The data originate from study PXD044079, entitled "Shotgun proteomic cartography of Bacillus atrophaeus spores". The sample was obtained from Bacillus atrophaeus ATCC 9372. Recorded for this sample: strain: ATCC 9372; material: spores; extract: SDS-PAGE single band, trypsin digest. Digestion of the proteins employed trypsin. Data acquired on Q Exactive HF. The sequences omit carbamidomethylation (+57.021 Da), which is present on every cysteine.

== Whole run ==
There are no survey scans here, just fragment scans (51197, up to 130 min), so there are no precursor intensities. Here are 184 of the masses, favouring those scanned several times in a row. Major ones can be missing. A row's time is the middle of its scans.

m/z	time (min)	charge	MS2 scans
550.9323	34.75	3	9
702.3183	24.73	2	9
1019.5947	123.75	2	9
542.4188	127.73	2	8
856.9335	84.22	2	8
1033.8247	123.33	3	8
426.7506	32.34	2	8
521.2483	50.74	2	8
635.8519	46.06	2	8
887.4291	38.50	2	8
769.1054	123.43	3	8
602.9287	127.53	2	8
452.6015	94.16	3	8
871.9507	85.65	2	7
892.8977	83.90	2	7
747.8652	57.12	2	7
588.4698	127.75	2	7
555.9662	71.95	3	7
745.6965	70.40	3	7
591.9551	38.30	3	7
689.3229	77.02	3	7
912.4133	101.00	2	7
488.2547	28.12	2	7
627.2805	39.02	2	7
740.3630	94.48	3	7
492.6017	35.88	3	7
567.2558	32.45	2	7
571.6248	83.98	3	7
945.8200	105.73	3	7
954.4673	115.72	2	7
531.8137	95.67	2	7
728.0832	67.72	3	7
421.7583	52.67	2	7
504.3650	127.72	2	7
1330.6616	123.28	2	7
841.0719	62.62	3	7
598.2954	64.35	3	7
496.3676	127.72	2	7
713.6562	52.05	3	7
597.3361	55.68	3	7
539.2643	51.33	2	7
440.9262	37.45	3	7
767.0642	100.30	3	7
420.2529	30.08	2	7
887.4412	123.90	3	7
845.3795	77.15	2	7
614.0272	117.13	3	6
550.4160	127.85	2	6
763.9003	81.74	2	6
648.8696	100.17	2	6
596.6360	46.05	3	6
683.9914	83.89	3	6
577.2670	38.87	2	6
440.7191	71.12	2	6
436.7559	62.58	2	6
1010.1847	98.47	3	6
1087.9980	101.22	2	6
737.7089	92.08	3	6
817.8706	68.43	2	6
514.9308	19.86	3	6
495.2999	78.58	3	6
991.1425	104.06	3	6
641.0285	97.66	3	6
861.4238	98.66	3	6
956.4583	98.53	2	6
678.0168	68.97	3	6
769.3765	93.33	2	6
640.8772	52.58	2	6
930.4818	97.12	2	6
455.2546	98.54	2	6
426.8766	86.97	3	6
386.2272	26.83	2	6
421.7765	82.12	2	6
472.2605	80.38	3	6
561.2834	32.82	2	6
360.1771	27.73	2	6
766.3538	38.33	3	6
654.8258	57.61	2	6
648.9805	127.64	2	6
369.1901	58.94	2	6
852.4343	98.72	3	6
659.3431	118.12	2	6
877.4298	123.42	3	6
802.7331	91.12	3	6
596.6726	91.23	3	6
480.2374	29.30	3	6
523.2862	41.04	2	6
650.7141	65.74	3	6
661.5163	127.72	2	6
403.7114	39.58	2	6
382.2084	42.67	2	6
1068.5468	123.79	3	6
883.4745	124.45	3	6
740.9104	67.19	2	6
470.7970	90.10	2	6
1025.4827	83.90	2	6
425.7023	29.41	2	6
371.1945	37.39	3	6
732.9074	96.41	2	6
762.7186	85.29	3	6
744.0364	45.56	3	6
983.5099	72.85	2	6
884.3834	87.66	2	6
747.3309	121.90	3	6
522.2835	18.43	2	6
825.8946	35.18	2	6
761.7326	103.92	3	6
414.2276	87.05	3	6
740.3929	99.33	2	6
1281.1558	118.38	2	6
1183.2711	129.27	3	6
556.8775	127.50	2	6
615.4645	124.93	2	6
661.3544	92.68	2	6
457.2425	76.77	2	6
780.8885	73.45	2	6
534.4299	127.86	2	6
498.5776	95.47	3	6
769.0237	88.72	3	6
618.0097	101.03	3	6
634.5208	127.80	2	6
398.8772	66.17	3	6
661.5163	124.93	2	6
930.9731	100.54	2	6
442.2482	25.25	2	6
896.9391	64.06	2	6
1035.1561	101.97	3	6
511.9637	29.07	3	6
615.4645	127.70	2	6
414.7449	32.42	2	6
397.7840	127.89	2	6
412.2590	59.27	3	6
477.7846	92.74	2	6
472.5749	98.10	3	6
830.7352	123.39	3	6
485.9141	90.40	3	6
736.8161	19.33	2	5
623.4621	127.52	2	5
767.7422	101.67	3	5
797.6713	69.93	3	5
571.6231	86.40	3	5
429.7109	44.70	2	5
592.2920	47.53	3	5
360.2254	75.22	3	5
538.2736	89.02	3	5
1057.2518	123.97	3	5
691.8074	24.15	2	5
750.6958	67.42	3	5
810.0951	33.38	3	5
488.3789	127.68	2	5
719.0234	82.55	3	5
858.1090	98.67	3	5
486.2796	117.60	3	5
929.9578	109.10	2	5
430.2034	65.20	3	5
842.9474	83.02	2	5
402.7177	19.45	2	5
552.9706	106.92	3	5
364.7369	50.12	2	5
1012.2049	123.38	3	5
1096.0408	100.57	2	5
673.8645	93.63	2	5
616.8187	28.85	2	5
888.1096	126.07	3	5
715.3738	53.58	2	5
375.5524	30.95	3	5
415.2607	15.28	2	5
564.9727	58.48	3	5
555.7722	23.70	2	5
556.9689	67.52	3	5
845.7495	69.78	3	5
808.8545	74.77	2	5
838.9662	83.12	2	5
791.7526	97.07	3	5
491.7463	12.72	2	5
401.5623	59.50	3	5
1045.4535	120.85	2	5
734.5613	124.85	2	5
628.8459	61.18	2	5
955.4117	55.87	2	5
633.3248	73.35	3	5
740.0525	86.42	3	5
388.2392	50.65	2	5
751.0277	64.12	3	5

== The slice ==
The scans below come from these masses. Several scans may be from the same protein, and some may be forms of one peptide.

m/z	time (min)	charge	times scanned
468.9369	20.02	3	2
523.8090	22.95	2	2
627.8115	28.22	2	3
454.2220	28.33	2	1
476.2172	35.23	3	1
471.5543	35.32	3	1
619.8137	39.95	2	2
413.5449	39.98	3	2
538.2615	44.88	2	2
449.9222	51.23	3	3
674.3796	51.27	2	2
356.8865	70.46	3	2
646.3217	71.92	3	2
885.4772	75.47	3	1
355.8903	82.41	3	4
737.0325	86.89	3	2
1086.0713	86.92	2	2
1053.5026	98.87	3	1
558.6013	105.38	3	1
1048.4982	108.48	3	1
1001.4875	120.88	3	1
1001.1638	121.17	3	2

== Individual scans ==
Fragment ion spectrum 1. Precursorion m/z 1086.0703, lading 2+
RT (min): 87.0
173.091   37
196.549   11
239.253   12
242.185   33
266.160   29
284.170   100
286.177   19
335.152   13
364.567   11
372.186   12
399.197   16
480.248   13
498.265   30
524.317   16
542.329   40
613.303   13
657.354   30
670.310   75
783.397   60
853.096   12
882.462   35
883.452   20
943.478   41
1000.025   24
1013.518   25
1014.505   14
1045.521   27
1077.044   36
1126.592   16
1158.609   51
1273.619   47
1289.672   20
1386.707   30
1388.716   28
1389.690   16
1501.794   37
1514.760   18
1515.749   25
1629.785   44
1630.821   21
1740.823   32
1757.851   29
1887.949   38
Ranking:
1. TALKQDQLDLYVIGDVDHK: 99%
From: Metalloprotease (BATR1942_06230, A0ABM5LWT2)
Labelled peaks:
y2+	284.170
y6+	670.310
y7+	783.397
y10+	1158.609
y11+	1273.619
y14+	1629.785
y16++	943.478
b5+	542.329
b17+	1887.949
b2+	173.091
b13+	1501.794
precursor-H2O++	1077.044
y8+	882.462
int. LK	242.185
y15-NH3+	1740.823
y4+	498.265
y12+	1386.707
b6+	657.354
y15+	1757.851
y2-H2O+	266.160
b12+	1388.716
y9+	1045.521
b9+	1013.518
y17++	1000.025
b11+	1289.672
b3+	286.177
y13+	1514.760
y3+	399.197
b5-H2O+	524.317
b10+	1126.592
y4-H2O+	480.248
y5+	613.303
int. KQD	372.186

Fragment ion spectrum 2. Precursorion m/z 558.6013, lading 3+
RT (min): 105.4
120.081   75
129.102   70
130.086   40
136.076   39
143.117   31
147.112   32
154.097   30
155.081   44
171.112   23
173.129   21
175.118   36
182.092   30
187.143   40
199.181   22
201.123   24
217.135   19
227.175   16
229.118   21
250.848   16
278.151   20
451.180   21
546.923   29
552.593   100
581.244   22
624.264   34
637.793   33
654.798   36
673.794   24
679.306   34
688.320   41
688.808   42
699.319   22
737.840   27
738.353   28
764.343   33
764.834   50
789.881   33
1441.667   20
Ranking:
1. QAVTIIEEQFQAMK, carrying a calcium ion in place of two protons (+37.947 Da) at an undetermined site: 40%
From: Metalloprotease (BATR1942_06230, A0ABM5LWT2), if the peptide is right
Labelled peaks:
precursor-H2O+++	552.593
imm(F)	120.081
y1-H2O+	129.102
y11++	688.320
y1-NH3+	130.086
y11-H2O++	679.306
y13-H2O++	764.343
y10++	637.793
y1+	147.112
b2-H2O+	182.092
y12++	737.840
y9++	581.244
y2+	278.151

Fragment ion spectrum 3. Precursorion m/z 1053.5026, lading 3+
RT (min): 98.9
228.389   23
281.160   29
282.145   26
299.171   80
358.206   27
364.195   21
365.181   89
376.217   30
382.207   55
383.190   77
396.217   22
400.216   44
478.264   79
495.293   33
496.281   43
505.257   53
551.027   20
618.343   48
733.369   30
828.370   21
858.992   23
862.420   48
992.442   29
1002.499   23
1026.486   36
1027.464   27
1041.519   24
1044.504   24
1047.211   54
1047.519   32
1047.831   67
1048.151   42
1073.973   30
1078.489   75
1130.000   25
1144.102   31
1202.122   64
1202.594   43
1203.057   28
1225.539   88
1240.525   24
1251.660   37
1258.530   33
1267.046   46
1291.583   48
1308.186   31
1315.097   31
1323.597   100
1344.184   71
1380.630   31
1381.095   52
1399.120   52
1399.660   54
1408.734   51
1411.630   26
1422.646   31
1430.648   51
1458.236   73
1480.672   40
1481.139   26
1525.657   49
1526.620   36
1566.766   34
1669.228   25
Ranking:
1. QAVTIIEEQFQAM[Oxidation]KNGEFSEEDIEQTK: 99%
From: Metalloprotease (BATR1942_06230, A0ABM5LWT2)
Labelled peaks:
y22++	1323.597
y10+	1225.539
b3+	299.171
b4-NH3+	383.190
y9+	1078.489
precursor-NH3+++	1047.831
b4-H2O+	382.207
y4+	505.257
y24++	1430.648
y13+	1525.657
y5+	618.343
y7+	862.420
y21++	1267.046
b4+	400.216
b5-NH3+	496.281
y21-NH3++	1258.530
b5-H2O+	495.293
y22-NH3++	1315.097
y18++	1073.973
y3+	376.217
y6+	733.369
b3-H2O+	281.160
y3-H2O+	358.206
y12+	1411.630
b3-NH3+	282.145

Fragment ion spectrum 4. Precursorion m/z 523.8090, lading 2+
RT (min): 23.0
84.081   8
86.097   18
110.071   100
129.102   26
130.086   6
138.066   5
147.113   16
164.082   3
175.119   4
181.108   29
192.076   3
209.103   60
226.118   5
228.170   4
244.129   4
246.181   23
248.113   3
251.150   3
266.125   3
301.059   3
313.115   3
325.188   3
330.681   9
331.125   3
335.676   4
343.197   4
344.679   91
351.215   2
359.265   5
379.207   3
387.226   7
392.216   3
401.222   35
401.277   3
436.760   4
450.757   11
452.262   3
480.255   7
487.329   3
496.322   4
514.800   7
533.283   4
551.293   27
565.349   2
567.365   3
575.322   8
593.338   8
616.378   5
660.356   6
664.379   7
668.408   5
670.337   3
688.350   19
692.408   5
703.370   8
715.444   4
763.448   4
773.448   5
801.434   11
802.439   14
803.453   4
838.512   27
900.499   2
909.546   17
Ranking:
1. HAGLTAHIVK: 99%
From: Metalloprotease (BATR1942_06230, A0ABM5LWT2)
Labelled peaks:
imm(H)	110.071
b7++	344.679
b2+	209.103
b8++	401.222
a2+	181.108
b6+	551.293
y8+	838.512
y1-H2O+	129.102
y2+	246.181
b7+	688.350
imm(L/I)	86.097
y9+	909.546
y1+	147.113
b9++	450.757
b8+	801.434
imm(K-NH3)	84.081
b5+	480.255
precursor-H2O++	514.800
y1-NH3+	130.086
a7+	660.356
y3+	359.265
y6+	668.408
y4+	496.322
b6-H2O+	533.283
int. AGLT	343.197
b7-H2O++	335.676
y2-H2O+	228.170
int. HI	251.150
b3-H2O+	248.113
b4+	379.207
a5+	452.262
b8-H2O++	392.216
y5+	567.365
b3+	266.125
b7-H2O+	670.337
a4+	351.215
b9+	900.499

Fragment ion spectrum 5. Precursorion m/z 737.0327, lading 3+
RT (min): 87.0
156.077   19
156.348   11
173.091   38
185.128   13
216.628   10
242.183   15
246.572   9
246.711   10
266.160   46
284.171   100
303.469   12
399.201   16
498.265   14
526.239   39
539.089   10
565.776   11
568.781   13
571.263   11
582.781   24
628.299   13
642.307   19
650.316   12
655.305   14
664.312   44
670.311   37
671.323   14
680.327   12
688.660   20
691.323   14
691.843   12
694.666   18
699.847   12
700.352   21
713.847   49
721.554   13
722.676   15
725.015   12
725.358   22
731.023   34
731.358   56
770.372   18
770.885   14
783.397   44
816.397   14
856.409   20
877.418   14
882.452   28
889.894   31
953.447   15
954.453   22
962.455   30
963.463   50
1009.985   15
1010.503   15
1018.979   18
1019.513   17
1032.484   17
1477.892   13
Compared with scan 1, this peptide measures about 37.95 Da heavier. Recurring here: scan 1's b2+, y2+, y3+, y4+, y6+ and y7+. Moved by the same mass, divided by the ion's charge: scan 1's y16++ to 962.455.
Ranking:
1. TALKQDQLDLYVIGDVDHK and a calcium ion in place of two protons (+37.947 Da), position not fixed by the fragments: 90%
From: Metalloprotease (BATR1942_06230, A0ABM5LWT2)
Labelled peaks:
y2+	284.171
precursor-NH3+++	731.358
b17++	963.463
b12++	713.847
y2-H2O+	266.160
b11++	664.312
y7+	783.397
b9++	526.239
b2+	173.091
y6+	670.311
precursor-H2O+++	731.023
y15-NH3++	889.894
y16++	962.455
b10++	582.781
b17-H2O++	954.453
b15++	856.409
y3+	399.201
int. LK	242.183
y16-H2O++	953.447
y17-H2O++	1009.985
y4+	498.265
b11-H2O++	655.305
int. AL	185.128

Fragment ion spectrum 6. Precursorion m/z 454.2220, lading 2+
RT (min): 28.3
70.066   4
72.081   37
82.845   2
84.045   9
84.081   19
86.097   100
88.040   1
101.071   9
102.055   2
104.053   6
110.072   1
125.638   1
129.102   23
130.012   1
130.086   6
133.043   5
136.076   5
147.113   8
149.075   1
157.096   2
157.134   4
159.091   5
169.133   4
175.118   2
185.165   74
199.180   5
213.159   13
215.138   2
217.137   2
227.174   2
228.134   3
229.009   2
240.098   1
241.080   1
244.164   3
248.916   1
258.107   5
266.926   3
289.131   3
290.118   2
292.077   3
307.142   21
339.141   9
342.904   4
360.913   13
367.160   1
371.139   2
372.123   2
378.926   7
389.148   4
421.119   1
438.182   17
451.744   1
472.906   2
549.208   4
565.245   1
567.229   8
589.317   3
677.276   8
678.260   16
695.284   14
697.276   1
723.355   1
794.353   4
Ranking:
1. LVQEMCK: 99%
From: Metalloprotease (BATR1942_06230, A0ABM5LWT2)
Labelled peaks:
imm(L/I)	86.097
a2+	185.165
imm(V)	72.081
y1-H2O+	129.102
y2+	307.142
imm(K-NH3)	84.081
y3+	438.182
y5-NH3+	678.260
y5+	695.284
b2+	213.159
y5-H2O++	339.141
imm(E-H2O)	84.045
imm(Q)	101.071
y1+	147.113
y5-H2O+	677.276
y4+	567.229
imm(M)	104.053
y1-NH3+	130.086
imm(C(cam))	133.043
int. QE	258.107
int. QEM	389.148
y6+	794.353
int. VQ	228.134
y2-H2O+	289.131
int. MC	292.077
int. QEM-H2O	371.139
y2-NH3+	290.118
imm(E)	102.055
int. QE-H2O	240.098
int. EMC	421.119

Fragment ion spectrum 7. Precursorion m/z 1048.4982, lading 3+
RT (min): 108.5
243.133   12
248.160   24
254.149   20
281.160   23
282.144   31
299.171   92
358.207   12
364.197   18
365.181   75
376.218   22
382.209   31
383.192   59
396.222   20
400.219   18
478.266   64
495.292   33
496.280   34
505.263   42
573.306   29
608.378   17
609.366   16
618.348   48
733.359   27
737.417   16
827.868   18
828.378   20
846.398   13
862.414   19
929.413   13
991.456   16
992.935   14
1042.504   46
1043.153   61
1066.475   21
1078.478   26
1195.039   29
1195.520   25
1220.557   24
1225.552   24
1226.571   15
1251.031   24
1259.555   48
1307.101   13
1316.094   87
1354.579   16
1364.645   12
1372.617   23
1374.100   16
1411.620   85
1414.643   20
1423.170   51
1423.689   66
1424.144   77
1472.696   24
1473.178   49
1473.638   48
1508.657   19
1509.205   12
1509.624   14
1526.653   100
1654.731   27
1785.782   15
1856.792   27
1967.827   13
Compared with scan 3, this peptide measures about 15.01 Da lighter. Recurring here: scan 3's y3+, y4+, y5+, y6+, y7+, y9+, y10+ and y12+. Shifted by that mass, divided by the ion's charge: scan 3's y18++ to 1066.475, y21++ to 1259.555, y22++ to 1316.094, y24++ to 1423.170.
Ranking:
1. QAVTIIEEQFQAMKN[Deamidated]GEFSEEDIEQTK: 99%
From: Metalloprotease (BATR1942_06230, A0ABM5LWT2)
Labelled peaks:
y13+	1526.653
b3+	299.171
y22++	1316.094
y12+	1411.620
b4-NH3+	383.192
y24++	1423.170
y21++	1259.555
y5+	618.348
precursor-H2O+++	1042.504
y4+	505.263
b5-NH3+	496.280
b5-H2O+	495.292
b4-H2O+	382.209
b3-NH3+	282.144
y20++	1195.039
y14+	1654.731
y16+	1856.792
y6+	733.359
y9+	1078.478
y2+	248.160
y10+	1225.552
y25++	1472.696
y21-NH3++	1251.031
b3-H2O+	281.160
y23++	1372.617
y3+	376.218
y18++	1066.475
y24-NH3++	1414.643
y7+	862.414
y13-H2O+	1508.657
y14++	827.868
b4+	400.219
b6-H2O+	608.378
y8+	991.456
y11+	1354.579
b6-NH3+	609.366
b7-H2O+	737.417
y15+	1785.782
y17++	992.935
y13-NH3+	1509.624
y22-H2O++	1307.101
y17-NH3+	1967.827
y3-H2O+	358.207
int. IE	243.133

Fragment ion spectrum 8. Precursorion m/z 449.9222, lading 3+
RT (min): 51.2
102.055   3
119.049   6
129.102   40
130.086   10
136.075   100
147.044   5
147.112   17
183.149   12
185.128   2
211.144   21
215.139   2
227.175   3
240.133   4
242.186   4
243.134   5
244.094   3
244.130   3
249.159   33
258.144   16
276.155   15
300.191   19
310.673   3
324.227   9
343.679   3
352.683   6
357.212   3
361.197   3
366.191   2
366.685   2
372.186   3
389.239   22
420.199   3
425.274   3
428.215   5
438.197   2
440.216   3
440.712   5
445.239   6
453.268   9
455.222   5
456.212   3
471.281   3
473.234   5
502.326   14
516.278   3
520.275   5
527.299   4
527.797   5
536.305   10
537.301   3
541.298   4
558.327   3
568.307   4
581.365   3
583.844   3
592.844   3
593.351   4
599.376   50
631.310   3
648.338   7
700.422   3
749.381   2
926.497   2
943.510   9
Ranking:
1. YLKDQTPLLEK: 99%
From: Metalloprotease (BATR1942_06230, A0ABM5LWT2)
Labelled peaks:
imm(Y)	136.075
y5+	599.376
y1-H2O+	129.102
a2+	249.159
y3+	389.239
int. PL	211.144
y5++	300.191
y1+	147.112
y2-H2O+	258.144
y2+	276.155
y4+	502.326
int. PL-CO	183.149
y1-NH3+	130.086
y9++	536.305
y8+	943.510
int. PLL	324.227
int. PLLE	453.268
b5+	648.338
b4+	520.275
int. LE	243.134
b9-H2O++	527.797
int. KDQT	473.234
y9-H2O++	527.299
int. LK	242.186
y10++ isotope	593.351
y10-H2O++	583.844
y10++	592.844
int. TPLL	425.274
int. DQ	244.094
y5-H2O+	581.365
y6+	700.422
imm(E)	102.055
int. KD	244.130
int. LKD	357.212
int. LL	227.175
int. KDQ	372.186
b5-NH3+	631.310
b6-H2O++	366.191
int. LE-CO	215.139
b6+	749.381
b6-NH3++	366.685

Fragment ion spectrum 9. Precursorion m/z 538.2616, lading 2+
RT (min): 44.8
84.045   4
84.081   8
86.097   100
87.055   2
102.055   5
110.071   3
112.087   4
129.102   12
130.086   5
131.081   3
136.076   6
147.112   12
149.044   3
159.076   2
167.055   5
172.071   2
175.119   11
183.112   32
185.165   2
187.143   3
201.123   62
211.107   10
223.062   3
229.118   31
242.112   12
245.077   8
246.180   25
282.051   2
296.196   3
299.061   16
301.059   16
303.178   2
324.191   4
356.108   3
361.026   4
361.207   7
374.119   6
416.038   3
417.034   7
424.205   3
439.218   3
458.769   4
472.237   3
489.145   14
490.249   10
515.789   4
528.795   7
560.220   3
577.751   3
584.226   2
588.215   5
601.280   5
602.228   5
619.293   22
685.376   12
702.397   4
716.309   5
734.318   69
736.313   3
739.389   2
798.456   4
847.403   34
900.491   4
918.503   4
Ranking:
1. EVIDEEDVK: 99%
From: Metalloprotease (BATR1942_06230, A0ABM5LWT2)
Labelled peaks:
imm(L/I)	86.097
y6+	734.318
a2+	201.123
y7+	847.403
b2+	229.118
y2+	246.180
y5+	619.293
int. DEED	489.145
y1+	147.112
y1-H2O+	129.102
y4+	490.249
b2-H2O+	211.107
int. DE	245.077
imm(K-NH3)	84.081
y3+	361.207
int. DEE	374.119
a1+	102.055
y5-H2O+	601.280
y6-H2O+	716.309
y1-NH3+	130.086
imm(E-H2O)	84.045
b3-H2O+	324.191
b4-H2O+	439.218
y7++	424.205
int. DEE-H2O	356.108
y4-H2O+	472.237

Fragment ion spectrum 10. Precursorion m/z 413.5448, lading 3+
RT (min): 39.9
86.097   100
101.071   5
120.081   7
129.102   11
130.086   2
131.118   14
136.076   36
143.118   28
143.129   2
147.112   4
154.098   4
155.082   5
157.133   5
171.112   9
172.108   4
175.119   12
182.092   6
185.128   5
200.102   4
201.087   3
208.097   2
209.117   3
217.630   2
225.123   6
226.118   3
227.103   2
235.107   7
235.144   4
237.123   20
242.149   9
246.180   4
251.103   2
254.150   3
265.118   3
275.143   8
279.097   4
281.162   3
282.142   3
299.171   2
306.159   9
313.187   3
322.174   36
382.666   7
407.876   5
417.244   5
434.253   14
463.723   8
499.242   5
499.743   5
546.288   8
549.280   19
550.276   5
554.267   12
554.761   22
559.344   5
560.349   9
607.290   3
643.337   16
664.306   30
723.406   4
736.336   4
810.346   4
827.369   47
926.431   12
Ranking:
1. IQAVYDDKMR: 99%
From: Metalloprotease (BATR1942_06230, A0ABM5LWT2)
Labelled peaks:
imm(L/I)	86.097
y6+	827.369
imm(Y)	136.076
y5+	664.306
int. AV-CO	143.118
y9-NH3++	554.761
y4+	549.280
y3+	434.253
y9-H2O++	554.267
y1+	175.119
y7+	926.431
y2+	306.159
int. AV	171.112
b2+	242.149
y4++	275.143
y7++	463.723
b2-NH3+	225.123
imm(Q)	101.071
y8++ isotope	499.743
y8++	499.242
y6-NH3+	810.346
int. YD	279.097
int. QA	200.102
int. QA-CO	172.108
y3-NH3++	209.117
b3+	313.187
int. YD-CO	251.103
int. QAV	299.171
y3++	217.630

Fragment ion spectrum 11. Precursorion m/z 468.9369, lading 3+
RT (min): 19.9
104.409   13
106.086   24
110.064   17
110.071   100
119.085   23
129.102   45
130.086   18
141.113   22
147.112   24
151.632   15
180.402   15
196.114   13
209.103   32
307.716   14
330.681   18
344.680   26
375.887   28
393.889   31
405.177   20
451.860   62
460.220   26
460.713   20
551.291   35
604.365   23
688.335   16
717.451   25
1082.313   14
Against scan 4, this peptide measures about 358.19 Da heavier. The peaks in common include scan 4's b2+, b6+, b7++ and y1+. Moved by the same mass: that scan's y2+ to 604.365 (y5+ here), y3+ to 717.451 (y6+ here).
Ranking:
1. HAGLTAHIVKTEK: 90%
From: Metalloprotease (BATR1942_06230, A0ABM5LWT2)
Labelled peaks:
imm(H)	110.071
y1-H2O+	129.102
b6+	551.291
b2+	209.103
b7++	344.680
y6+	717.451
y1+	147.112
y5+	604.365
y1-NH3+	130.086

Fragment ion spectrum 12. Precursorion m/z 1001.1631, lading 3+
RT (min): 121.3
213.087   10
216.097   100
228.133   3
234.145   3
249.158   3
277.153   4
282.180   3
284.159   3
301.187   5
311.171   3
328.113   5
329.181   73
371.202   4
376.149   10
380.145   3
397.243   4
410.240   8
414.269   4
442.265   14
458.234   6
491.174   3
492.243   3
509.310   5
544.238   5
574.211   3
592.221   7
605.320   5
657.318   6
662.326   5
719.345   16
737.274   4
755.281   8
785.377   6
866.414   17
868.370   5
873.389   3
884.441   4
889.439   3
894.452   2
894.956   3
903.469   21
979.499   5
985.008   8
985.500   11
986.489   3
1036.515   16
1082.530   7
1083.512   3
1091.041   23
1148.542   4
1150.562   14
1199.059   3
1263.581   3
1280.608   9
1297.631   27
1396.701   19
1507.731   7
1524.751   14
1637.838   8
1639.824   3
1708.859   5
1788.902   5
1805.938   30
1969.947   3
Ranking:
1. TNIIYTDPDYPALQVFNGLFGGFSHSK: 99%
From: Metalloprotease (BATR1942_06230, A0ABM5LWT2)
Labelled peaks:
b2+	216.097
b3+	329.181
y17+	1805.938
y12+	1297.631
y20++	1091.041
y17++	903.469
y13+	1396.701
y8+	866.414
y10+	1036.515
y7+	719.345
y14+	1524.751
b4+	442.265
y11+	1150.562
y18++ isotope	985.500
int. DP	213.087
int. PDY	376.149
y23++	1280.608
int. PALQ	410.240
y18++	985.008
y15+	1637.838
y14-NH3+	1507.731
y20-NH3++	1082.530
int. PDYPAL	657.318
y4+	458.234
int. DPD	328.113
a3+	301.187
int. PALQV	509.310
int. PDYPA	544.238
y6+	662.326
y9+	979.499
y17-NH3+	1788.902
y3+	371.202
a4+	414.269
int. IY	277.153
y21++	1148.542
int. PAL	282.180
int. YTD	380.145
int. IY-CO	249.158
y17-NH3++	894.956
b3-H2O+	311.171
int. NI	228.133
int. DPDY	491.174
y2+	234.145

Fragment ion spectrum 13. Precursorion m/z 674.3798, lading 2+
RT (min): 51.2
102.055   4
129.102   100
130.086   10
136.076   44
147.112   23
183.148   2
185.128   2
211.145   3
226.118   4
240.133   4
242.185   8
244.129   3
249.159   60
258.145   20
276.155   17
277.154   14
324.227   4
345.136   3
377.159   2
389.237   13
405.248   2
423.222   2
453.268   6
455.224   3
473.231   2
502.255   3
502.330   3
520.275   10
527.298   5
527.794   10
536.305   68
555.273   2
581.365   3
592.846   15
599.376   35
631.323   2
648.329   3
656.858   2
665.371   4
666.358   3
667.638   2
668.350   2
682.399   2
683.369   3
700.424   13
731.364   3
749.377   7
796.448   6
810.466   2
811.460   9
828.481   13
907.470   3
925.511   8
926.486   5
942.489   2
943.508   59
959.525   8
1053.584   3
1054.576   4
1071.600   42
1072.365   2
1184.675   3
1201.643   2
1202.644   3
Same neutral mass as scan 8, at another charge and at about the same time. Shared peaks include scan 8's y1+, y2+, y3+, y5+, y6+, y8+, y9++ and y10++.
Ranking:
1. YLKDQTPLLEK: 99%
From: Metalloprotease (BATR1942_06230, A0ABM5LWT2)
Labelled peaks:
y1-H2O+	129.102
y9++	536.305
a2+	249.159
y8+	943.508
imm(Y)	136.076
y9+	1071.600
y5+	599.376
y1+	147.112
y2-H2O+	258.145
y2+	276.155
y10++	592.846
b2+	277.154
y6+	700.424
y7+	828.481
y3+	389.237
b4+	520.275
b9-H2O++	527.794
y1-NH3+	130.086
y7-NH3+	811.460
b8+	959.525
int. LK	242.185
b6+	749.377
int. PLLE	453.268
y8-NH3+	926.486
y9-H2O++	527.298
precursor-H2O++	665.371
int. PLL	324.227
imm(E)	102.055
y5-H2O+	581.365
b5+	648.329
int. PL	211.145
int. KD	244.129
b10+ isotope	1202.644
b6-H2O+	731.364
y9-H2O+	1053.584
y10+	1184.675
y7-H2O+	810.466
b3+	405.248
int. PL-CO	183.148
b10+	1201.643
int. KDQT	473.231
b8-NH3+	942.489

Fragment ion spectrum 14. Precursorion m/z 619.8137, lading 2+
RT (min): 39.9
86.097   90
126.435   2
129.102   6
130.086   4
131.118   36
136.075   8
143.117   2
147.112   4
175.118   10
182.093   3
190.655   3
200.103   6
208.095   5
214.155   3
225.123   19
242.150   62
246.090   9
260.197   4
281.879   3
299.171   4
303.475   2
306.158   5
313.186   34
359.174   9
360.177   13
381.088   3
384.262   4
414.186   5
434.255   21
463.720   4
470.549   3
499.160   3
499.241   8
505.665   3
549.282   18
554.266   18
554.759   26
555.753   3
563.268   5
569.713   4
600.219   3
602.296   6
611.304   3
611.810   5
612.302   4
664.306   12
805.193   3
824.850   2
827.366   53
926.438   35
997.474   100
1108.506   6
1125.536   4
Same neutral mass as scan 10, at another charge and at about the same time. Recurring here: that scan's y2+, y3+, y4+, y5+, y6+, y7+, y7++ and y8++.
Ranking:
1. IQAVYDDKMR: 99%
From: Metalloprotease (BATR1942_06230, A0ABM5LWT2)
Labelled peaks:
y8+	997.474
imm(L/I)	86.097
b2+	242.150
y6+	827.366
y7+	926.438
b3+	313.186
y9-NH3++	554.759
y3+	434.255
b2-NH3+	225.123
y4+	549.282
y9-H2O++	554.266
y5+	664.306
y1+	175.118
imm(Y)	136.075
y8++	499.241
y9-NH3+	1108.506
int. QA	200.103
y9++	563.268
y2+	306.158
y6++	414.186
y9+	1125.536
int. QAV	299.171
y7++	463.720
precursor-NH3++	611.304
a2+	214.155

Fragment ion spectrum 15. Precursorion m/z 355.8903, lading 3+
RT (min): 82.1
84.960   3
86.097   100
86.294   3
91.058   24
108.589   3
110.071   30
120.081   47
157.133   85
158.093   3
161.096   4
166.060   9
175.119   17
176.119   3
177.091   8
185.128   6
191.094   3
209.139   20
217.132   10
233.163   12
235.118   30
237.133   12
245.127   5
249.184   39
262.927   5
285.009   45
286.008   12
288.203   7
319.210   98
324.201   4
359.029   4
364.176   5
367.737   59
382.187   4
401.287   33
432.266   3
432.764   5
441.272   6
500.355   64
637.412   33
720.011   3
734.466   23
Ranking:
1. ALFPHVLLR: 99%
From: Metalloprotease (BATR1942_06230, A0ABM5LWT2)
Labelled peaks:
imm(L/I)	86.097
y5++	319.210
a2+	157.133
y4+	500.355
y6++	367.737
imm(F)	120.081
y3+	401.287
y5+	637.412
int. PH	235.118
imm(H)	110.071
y6+	734.466
int. HV-CO	209.139
y1+	175.119
int. HV	237.133
int. FP-CO	217.132
y2+	288.203
b2+	185.128
y7++	441.272
int. FP	245.127
int. FPH	382.187
y1-NH3+	158.093

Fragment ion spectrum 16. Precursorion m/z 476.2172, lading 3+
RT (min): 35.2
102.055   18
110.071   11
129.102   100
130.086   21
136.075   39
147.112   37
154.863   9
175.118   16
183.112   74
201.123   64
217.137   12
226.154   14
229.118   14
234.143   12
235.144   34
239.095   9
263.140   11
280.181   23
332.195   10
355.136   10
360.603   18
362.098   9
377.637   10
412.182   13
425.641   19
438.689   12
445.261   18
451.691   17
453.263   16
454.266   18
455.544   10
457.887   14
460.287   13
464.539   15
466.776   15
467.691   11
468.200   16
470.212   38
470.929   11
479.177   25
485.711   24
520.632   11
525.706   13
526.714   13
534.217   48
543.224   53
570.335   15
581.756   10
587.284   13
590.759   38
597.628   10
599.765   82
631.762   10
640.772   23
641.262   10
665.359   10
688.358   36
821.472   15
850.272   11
Against scan 9, the neutral mass is about 351.12 Da heavier. The peaks in common include scan 9's b2+ and y1+. Shifted by that mass, divided by the ion's charge: that scan's y7++ to 599.765 (y10++ here).
Ranking:
1. EVIDEEDVKQGK + a calcium ion in place of two protons (+37.947 Da) (site open): 90%
From: Metalloprotease (BATR1942_06230, A0ABM5LWT2)
Labelled peaks:
y1-H2O+	129.102
y10++	599.765
a2+	201.123
y9++	543.224
y9-H2O++	534.217
y10-H2O++	590.759
precursor-H2O+++	470.212
y1+	147.112
y8++	485.711
b11++	640.772
y5++	280.181
y1-NH3+	130.086
a1+	102.055
b2+	229.118
y4+	460.287
b7-H2O+	850.272
y3+	332.195
b11-H2O++	631.762

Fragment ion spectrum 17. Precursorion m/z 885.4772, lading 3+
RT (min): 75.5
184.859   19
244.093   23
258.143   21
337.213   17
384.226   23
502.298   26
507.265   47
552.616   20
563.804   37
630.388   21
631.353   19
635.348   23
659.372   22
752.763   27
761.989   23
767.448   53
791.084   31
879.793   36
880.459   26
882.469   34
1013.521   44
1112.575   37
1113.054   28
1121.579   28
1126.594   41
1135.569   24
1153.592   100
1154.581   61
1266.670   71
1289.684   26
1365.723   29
Against scan 1, this peptide measures about 483.28 Da heavier. The peaks in common include that scan's b9+, b10+ and b11+. Moved by the same mass: that scan's y2+ to 767.448 (y6+ here), y3+ to 882.469 (y7+ here), y6+ to 1153.592 (y10+ here), y7+ to 1266.670 (y11+ here), y8+ to 1365.723 (y12+ here).
Ranking:
1. TALKQDQLDLYVIGDVDHKQVQK: 90%
From: Metalloprotease (BATR1942_06230, A0ABM5LWT2)
Labelled peaks:
y10+	1153.592
y11+	1266.670
y6+	767.448
b9++	507.265
b9+	1013.521
b10+	1126.594
b10++	563.804
y19-NH3++	1112.575
precursor-NH3+++	879.793
y7+	882.469
y12+	1365.723
y4+	502.298
b11+	1289.684
y10-H2O+	1135.569
int. QD	244.093
y6++	384.226
y2-NH3+	258.143
y5+	630.388

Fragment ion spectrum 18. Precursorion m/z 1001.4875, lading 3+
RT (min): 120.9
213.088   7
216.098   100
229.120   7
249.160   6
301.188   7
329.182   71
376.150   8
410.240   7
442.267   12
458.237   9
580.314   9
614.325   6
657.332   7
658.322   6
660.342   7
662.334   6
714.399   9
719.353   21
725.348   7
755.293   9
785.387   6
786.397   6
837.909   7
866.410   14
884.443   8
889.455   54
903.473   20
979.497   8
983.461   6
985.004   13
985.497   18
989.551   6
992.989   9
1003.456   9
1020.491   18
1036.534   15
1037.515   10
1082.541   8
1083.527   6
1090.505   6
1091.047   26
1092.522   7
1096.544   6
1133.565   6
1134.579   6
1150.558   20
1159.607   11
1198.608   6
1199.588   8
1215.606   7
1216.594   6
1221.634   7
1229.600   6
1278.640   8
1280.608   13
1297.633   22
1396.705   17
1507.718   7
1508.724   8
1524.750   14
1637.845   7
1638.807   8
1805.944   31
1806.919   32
Ranking:
1. TNIIYTDPDYPALQVFNGLFGGFSHSK at M+1: 75%
From: Metalloprotease (BATR1942_06230, A0ABM5LWT2), if the peptide is right
Labelled peaks:
b2+	216.098
b3+	329.182
y17+	1805.944
y20++	1091.047
y12+	1297.633
y7+	719.353
y17++	903.473
y11+	1150.558
y18++ isotope	985.497
y13+	1396.705
y10+	1036.534
y8+	866.410
y14+	1524.750
y23++	1280.608
y18++	985.004
b4+	442.267
y4+	458.237
y9+	979.497
int. PDY	376.150
y14-NH3+ isotope	1508.724
y20-NH3++	1082.541
int. PALQ	410.240
int. DP	213.088
a3+	301.188
y15+	1637.845
y14-NH3+	1507.718
y6+	662.334

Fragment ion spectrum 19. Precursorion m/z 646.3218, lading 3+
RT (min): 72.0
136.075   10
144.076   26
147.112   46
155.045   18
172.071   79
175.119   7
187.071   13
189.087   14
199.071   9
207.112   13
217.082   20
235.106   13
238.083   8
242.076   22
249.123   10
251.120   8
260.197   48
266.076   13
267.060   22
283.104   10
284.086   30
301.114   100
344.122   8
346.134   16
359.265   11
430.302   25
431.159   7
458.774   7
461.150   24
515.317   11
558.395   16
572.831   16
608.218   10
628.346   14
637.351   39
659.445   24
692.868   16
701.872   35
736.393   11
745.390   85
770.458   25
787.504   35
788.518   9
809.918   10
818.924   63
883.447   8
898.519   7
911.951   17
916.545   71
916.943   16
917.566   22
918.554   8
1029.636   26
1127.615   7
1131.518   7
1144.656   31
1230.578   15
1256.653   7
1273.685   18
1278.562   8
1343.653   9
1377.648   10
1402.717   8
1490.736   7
Ranking:
1. NGEFSEEDIEQTKAVIK: 99%
From: Metalloprotease (BATR1942_06230, A0ABM5LWT2)
Labelled peaks:
b3+	301.114
y13++	745.390
b2+	172.071
y8+	916.545
y14++	818.924
y2+	260.197
y1+	147.112
y11++	637.351
y12++	701.872
y7+	787.504
y10+	1144.656
b3-NH3+	284.086
a2+	144.076
y9+	1029.636
y4+	430.302
int. SEED	461.150
y6+	659.445
int. SE	217.082
b2-NH3+	155.045
y11+	1273.685
y16++	911.951
y12-H2O++	692.868
y5+	558.395
y10++	572.831
int. SE-CO	189.087
y11-H2O++	628.346
int. FS-CO	207.112
int. GE	187.071
int. FS	235.106
y13-H2O++	736.393
y3+	359.265
y9++	515.317
b3-H2O+	283.104
y14-H2O++	809.918
int. SE-H2O	199.071
y15++	883.447
b4-NH3+	431.159
y8++	458.774

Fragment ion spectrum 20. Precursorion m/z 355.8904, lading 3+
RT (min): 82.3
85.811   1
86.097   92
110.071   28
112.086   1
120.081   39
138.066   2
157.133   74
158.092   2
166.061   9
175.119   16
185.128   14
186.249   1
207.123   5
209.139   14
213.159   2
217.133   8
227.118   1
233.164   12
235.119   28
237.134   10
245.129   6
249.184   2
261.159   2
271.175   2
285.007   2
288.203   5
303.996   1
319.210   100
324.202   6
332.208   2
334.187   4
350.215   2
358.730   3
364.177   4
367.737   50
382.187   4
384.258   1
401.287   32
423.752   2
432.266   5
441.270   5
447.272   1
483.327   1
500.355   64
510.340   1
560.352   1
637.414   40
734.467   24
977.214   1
Same precursor as scan 15 and at about the same time. Recurring here: that scan's y2+, y3+, y4+, y5+, y5++, y6+, y6++ and y7++.
Ranking:
1. ALFPHVLLR: 99%
From: Metalloprotease (BATR1942_06230, A0ABM5LWT2)
Labelled peaks:
y5++	319.210
imm(L/I)	86.097
a2+	157.133
y4+	500.355
y6++	367.737
y5+	637.414
imm(F)	120.081
y3+	401.287
int. PH	235.119
imm(H)	110.071
y6+	734.467
y1+	175.119
int. HV-CO	209.139
b2+	185.128
int. LF-CO	233.164
int. HV	237.134
int. FP-CO	217.133
int. FP	245.129
y7++	441.270
int. PH-CO	207.123
y2+	288.203
int. PHV	334.187
int. FPH	382.187
y1-NH3+	158.092
y2-NH3+	271.175
int. LF	261.159
y8+++	332.208
precursor-NH3+++	350.215
int. VL	213.159
int. PHVLL	560.352
y3-NH3+	384.258
int. PHVL	447.272
y4-NH3+	483.327
imm(R-NH3)	112.086

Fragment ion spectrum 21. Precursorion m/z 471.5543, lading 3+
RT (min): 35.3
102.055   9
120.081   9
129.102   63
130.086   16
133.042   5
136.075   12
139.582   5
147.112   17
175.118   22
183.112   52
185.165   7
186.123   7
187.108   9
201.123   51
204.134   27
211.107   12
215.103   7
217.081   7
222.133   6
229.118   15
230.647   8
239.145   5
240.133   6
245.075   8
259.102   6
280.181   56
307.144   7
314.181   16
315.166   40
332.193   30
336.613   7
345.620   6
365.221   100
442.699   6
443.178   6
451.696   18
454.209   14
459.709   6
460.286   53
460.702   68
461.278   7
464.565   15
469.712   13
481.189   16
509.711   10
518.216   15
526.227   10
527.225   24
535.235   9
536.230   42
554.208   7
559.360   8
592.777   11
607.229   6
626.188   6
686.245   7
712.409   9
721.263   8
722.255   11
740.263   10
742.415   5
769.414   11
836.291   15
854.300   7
Against scan 16, the neutral mass is about 13.99 Da lighter. Recurring here: scan 16's b2+, y1+, y3+, y4+ and y5++. Shifted by that mass, divided by the ion's charge: that scan's y9++ to 536.230, y10++ to 592.777.
Ranking:
1. EVIDEEDVKQGK plus an aluminium ion in place of three protons (+23.958 Da), site not determined: 90%
From: Metalloprotease (BATR1942_06230, A0ABM5LWT2)
Labelled peaks:
y1-H2O+	129.102
y5++	280.181
y4+	460.286
a2+	201.123
y9++	536.230
y3-NH3+	315.166
y3+	332.193
y2+	204.134
y9-H2O++	527.225
y1+	147.112
y3-H2O+	314.181
b4+	481.189
y1-NH3+	130.086
b2+	229.118
b7-H2O+	836.291
b2-H2O+	211.107
y10++	592.777
y2-NH3+	187.108
a1+	102.055
y5+	559.360
b6-H2O+	721.263
y4++	230.647
int. ED	245.075
b7+	854.300
int. DV	215.103
int. ED-CO	217.081
y2-H2O+	186.123
y4-NH3++	222.133

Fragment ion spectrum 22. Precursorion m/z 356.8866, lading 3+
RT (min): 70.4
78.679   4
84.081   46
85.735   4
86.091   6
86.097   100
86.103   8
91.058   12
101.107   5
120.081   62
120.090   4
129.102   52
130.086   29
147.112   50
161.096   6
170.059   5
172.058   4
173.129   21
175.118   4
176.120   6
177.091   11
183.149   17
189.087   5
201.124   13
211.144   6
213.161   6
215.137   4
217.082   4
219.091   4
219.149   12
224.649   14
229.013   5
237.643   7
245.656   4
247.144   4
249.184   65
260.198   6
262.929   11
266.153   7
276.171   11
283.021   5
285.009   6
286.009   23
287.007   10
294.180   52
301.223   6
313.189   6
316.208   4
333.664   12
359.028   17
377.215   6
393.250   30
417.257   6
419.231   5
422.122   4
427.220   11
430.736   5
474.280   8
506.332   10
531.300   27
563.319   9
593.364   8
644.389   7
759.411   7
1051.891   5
Ranking:
1. FKTVSLVFK: 99%
From: Metalloprotease (BATR1942_06230, A0ABM5LWT2)
Labelled peaks:
imm(L/I)	86.097
imm(F)	120.081
y2+	294.180
y1-H2O+	129.102
y1+	147.112
imm(K-NH3)	84.081
y3+	393.250
y1-NH3+	130.086
b2+	276.171
y4+	506.332
b5+	563.319
y5+	593.364
b3+	377.215
imm(K)	101.107

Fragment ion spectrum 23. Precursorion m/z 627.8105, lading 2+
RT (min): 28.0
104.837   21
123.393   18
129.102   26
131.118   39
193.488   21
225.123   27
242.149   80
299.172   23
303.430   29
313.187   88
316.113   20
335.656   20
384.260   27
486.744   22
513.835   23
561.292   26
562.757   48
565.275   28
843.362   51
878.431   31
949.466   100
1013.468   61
Compared with scan 14, the neutral mass is about 15.99 Da heavier. The peaks in common include scan 14's b2+ and b3+. Moved by the same mass: scan 14's y4+ to 565.275, y6+ to 843.362, y8+ to 1013.468.
Ranking:
1. IQAVYDDKM[Oxidation]R: 90%
From: Metalloprotease (BATR1942_06230, A0ABM5LWT2)
Labelled peaks:
y8-CH4SO+	949.466
b3+	313.187
b2+	242.149
y8+	1013.468
y6+	843.362
y9-NH3++	562.757
y7-CH4SO+	878.431
y4+	565.275
b2-NH3+	225.123
int. QAV	299.172

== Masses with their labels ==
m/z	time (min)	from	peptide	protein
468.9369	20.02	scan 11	HAGLTAHIVKTEK	Metalloprotease (A0ABM5LWT2)
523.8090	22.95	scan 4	HAGLTAHIVK	Metalloprotease (A0ABM5LWT2)
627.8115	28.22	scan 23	IQAVYDDKM[Oxidation]R	Metalloprotease (A0ABM5LWT2)
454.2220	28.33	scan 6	LVQEMCK	Metalloprotease (A0ABM5LWT2)
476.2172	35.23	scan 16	EVIDEEDVKQGK with a calcium ion in place of two protons (+37.947 Da) (unlocalised)	Metalloprotease (A0ABM5LWT2)
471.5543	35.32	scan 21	EVIDEEDVKQGK and an aluminium ion in place of three protons (+23.958 Da), position not fixed by the fragments	Metalloprotease (A0ABM5LWT2)
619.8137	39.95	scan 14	IQAVYDDKMR	Metalloprotease (A0ABM5LWT2)
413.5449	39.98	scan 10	IQAVYDDKMR	Metalloprotease (A0ABM5LWT2)
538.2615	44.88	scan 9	EVIDEEDVK	Metalloprotease (A0ABM5LWT2)
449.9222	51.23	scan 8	YLKDQTPLLEK	Metalloprotease (A0ABM5LWT2)
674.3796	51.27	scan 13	YLKDQTPLLEK	Metalloprotease (A0ABM5LWT2)
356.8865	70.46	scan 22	FKTVSLVFK	Metalloprotease (A0ABM5LWT2)
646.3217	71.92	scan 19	NGEFSEEDIEQTKAVIK	Metalloprotease (A0ABM5LWT2)
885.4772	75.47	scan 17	TALKQDQLDLYVIGDVDHKQVQK	Metalloprotease (A0ABM5LWT2)
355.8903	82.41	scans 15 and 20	ALFPHVLLR	Metalloprotease (A0ABM5LWT2)
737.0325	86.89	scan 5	TALKQDQLDLYVIGDVDHK plus a calcium ion in place of two protons (+37.947 Da), site not determined	Metalloprotease (A0ABM5LWT2)
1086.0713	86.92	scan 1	TALKQDQLDLYVIGDVDHK	Metalloprotease (A0ABM5LWT2)
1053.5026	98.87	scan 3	QAVTIIEEQFQAM[Oxidation]KNGEFSEEDIEQTK	Metalloprotease (A0ABM5LWT2)
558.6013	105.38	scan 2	QAVTIIEEQFQAMK, carrying a calcium ion in place of two protons (+37.947 Da) at an undetermined site (only a guess)	Metalloprotease (A0ABM5LWT2), if the peptide is right
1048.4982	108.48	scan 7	QAVTIIEEQFQAMKN[Deamidated]GEFSEEDIEQTK	Metalloprotease (A0ABM5LWT2)
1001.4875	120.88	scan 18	TNIIYTDPDYPALQVFNGLFGGFSHSK at M+1 (uncertain)	Metalloprotease (A0ABM5LWT2), if the peptide is right
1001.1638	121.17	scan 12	TNIIYTDPDYPALQVFNGLFGGFSHSK	Metalloprotease (A0ABM5LWT2)

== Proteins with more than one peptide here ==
- Scans 1, 3, 4, 5, 6, 7, 8, 9, 10, 11, 12, 13, 14, 15, 16, 17, 19, 20, 21, 22 and 23: 14 peptides of Metalloprotease (BATR1942_06230, A0ABM5LWT2). These scans cover residues 11-32, 46-54, 101-111, 146-155, 161-167, 196-218, 247-258, 265-291 and 330-360 of its 426 residues. Scans 2 and 18 may belong here too.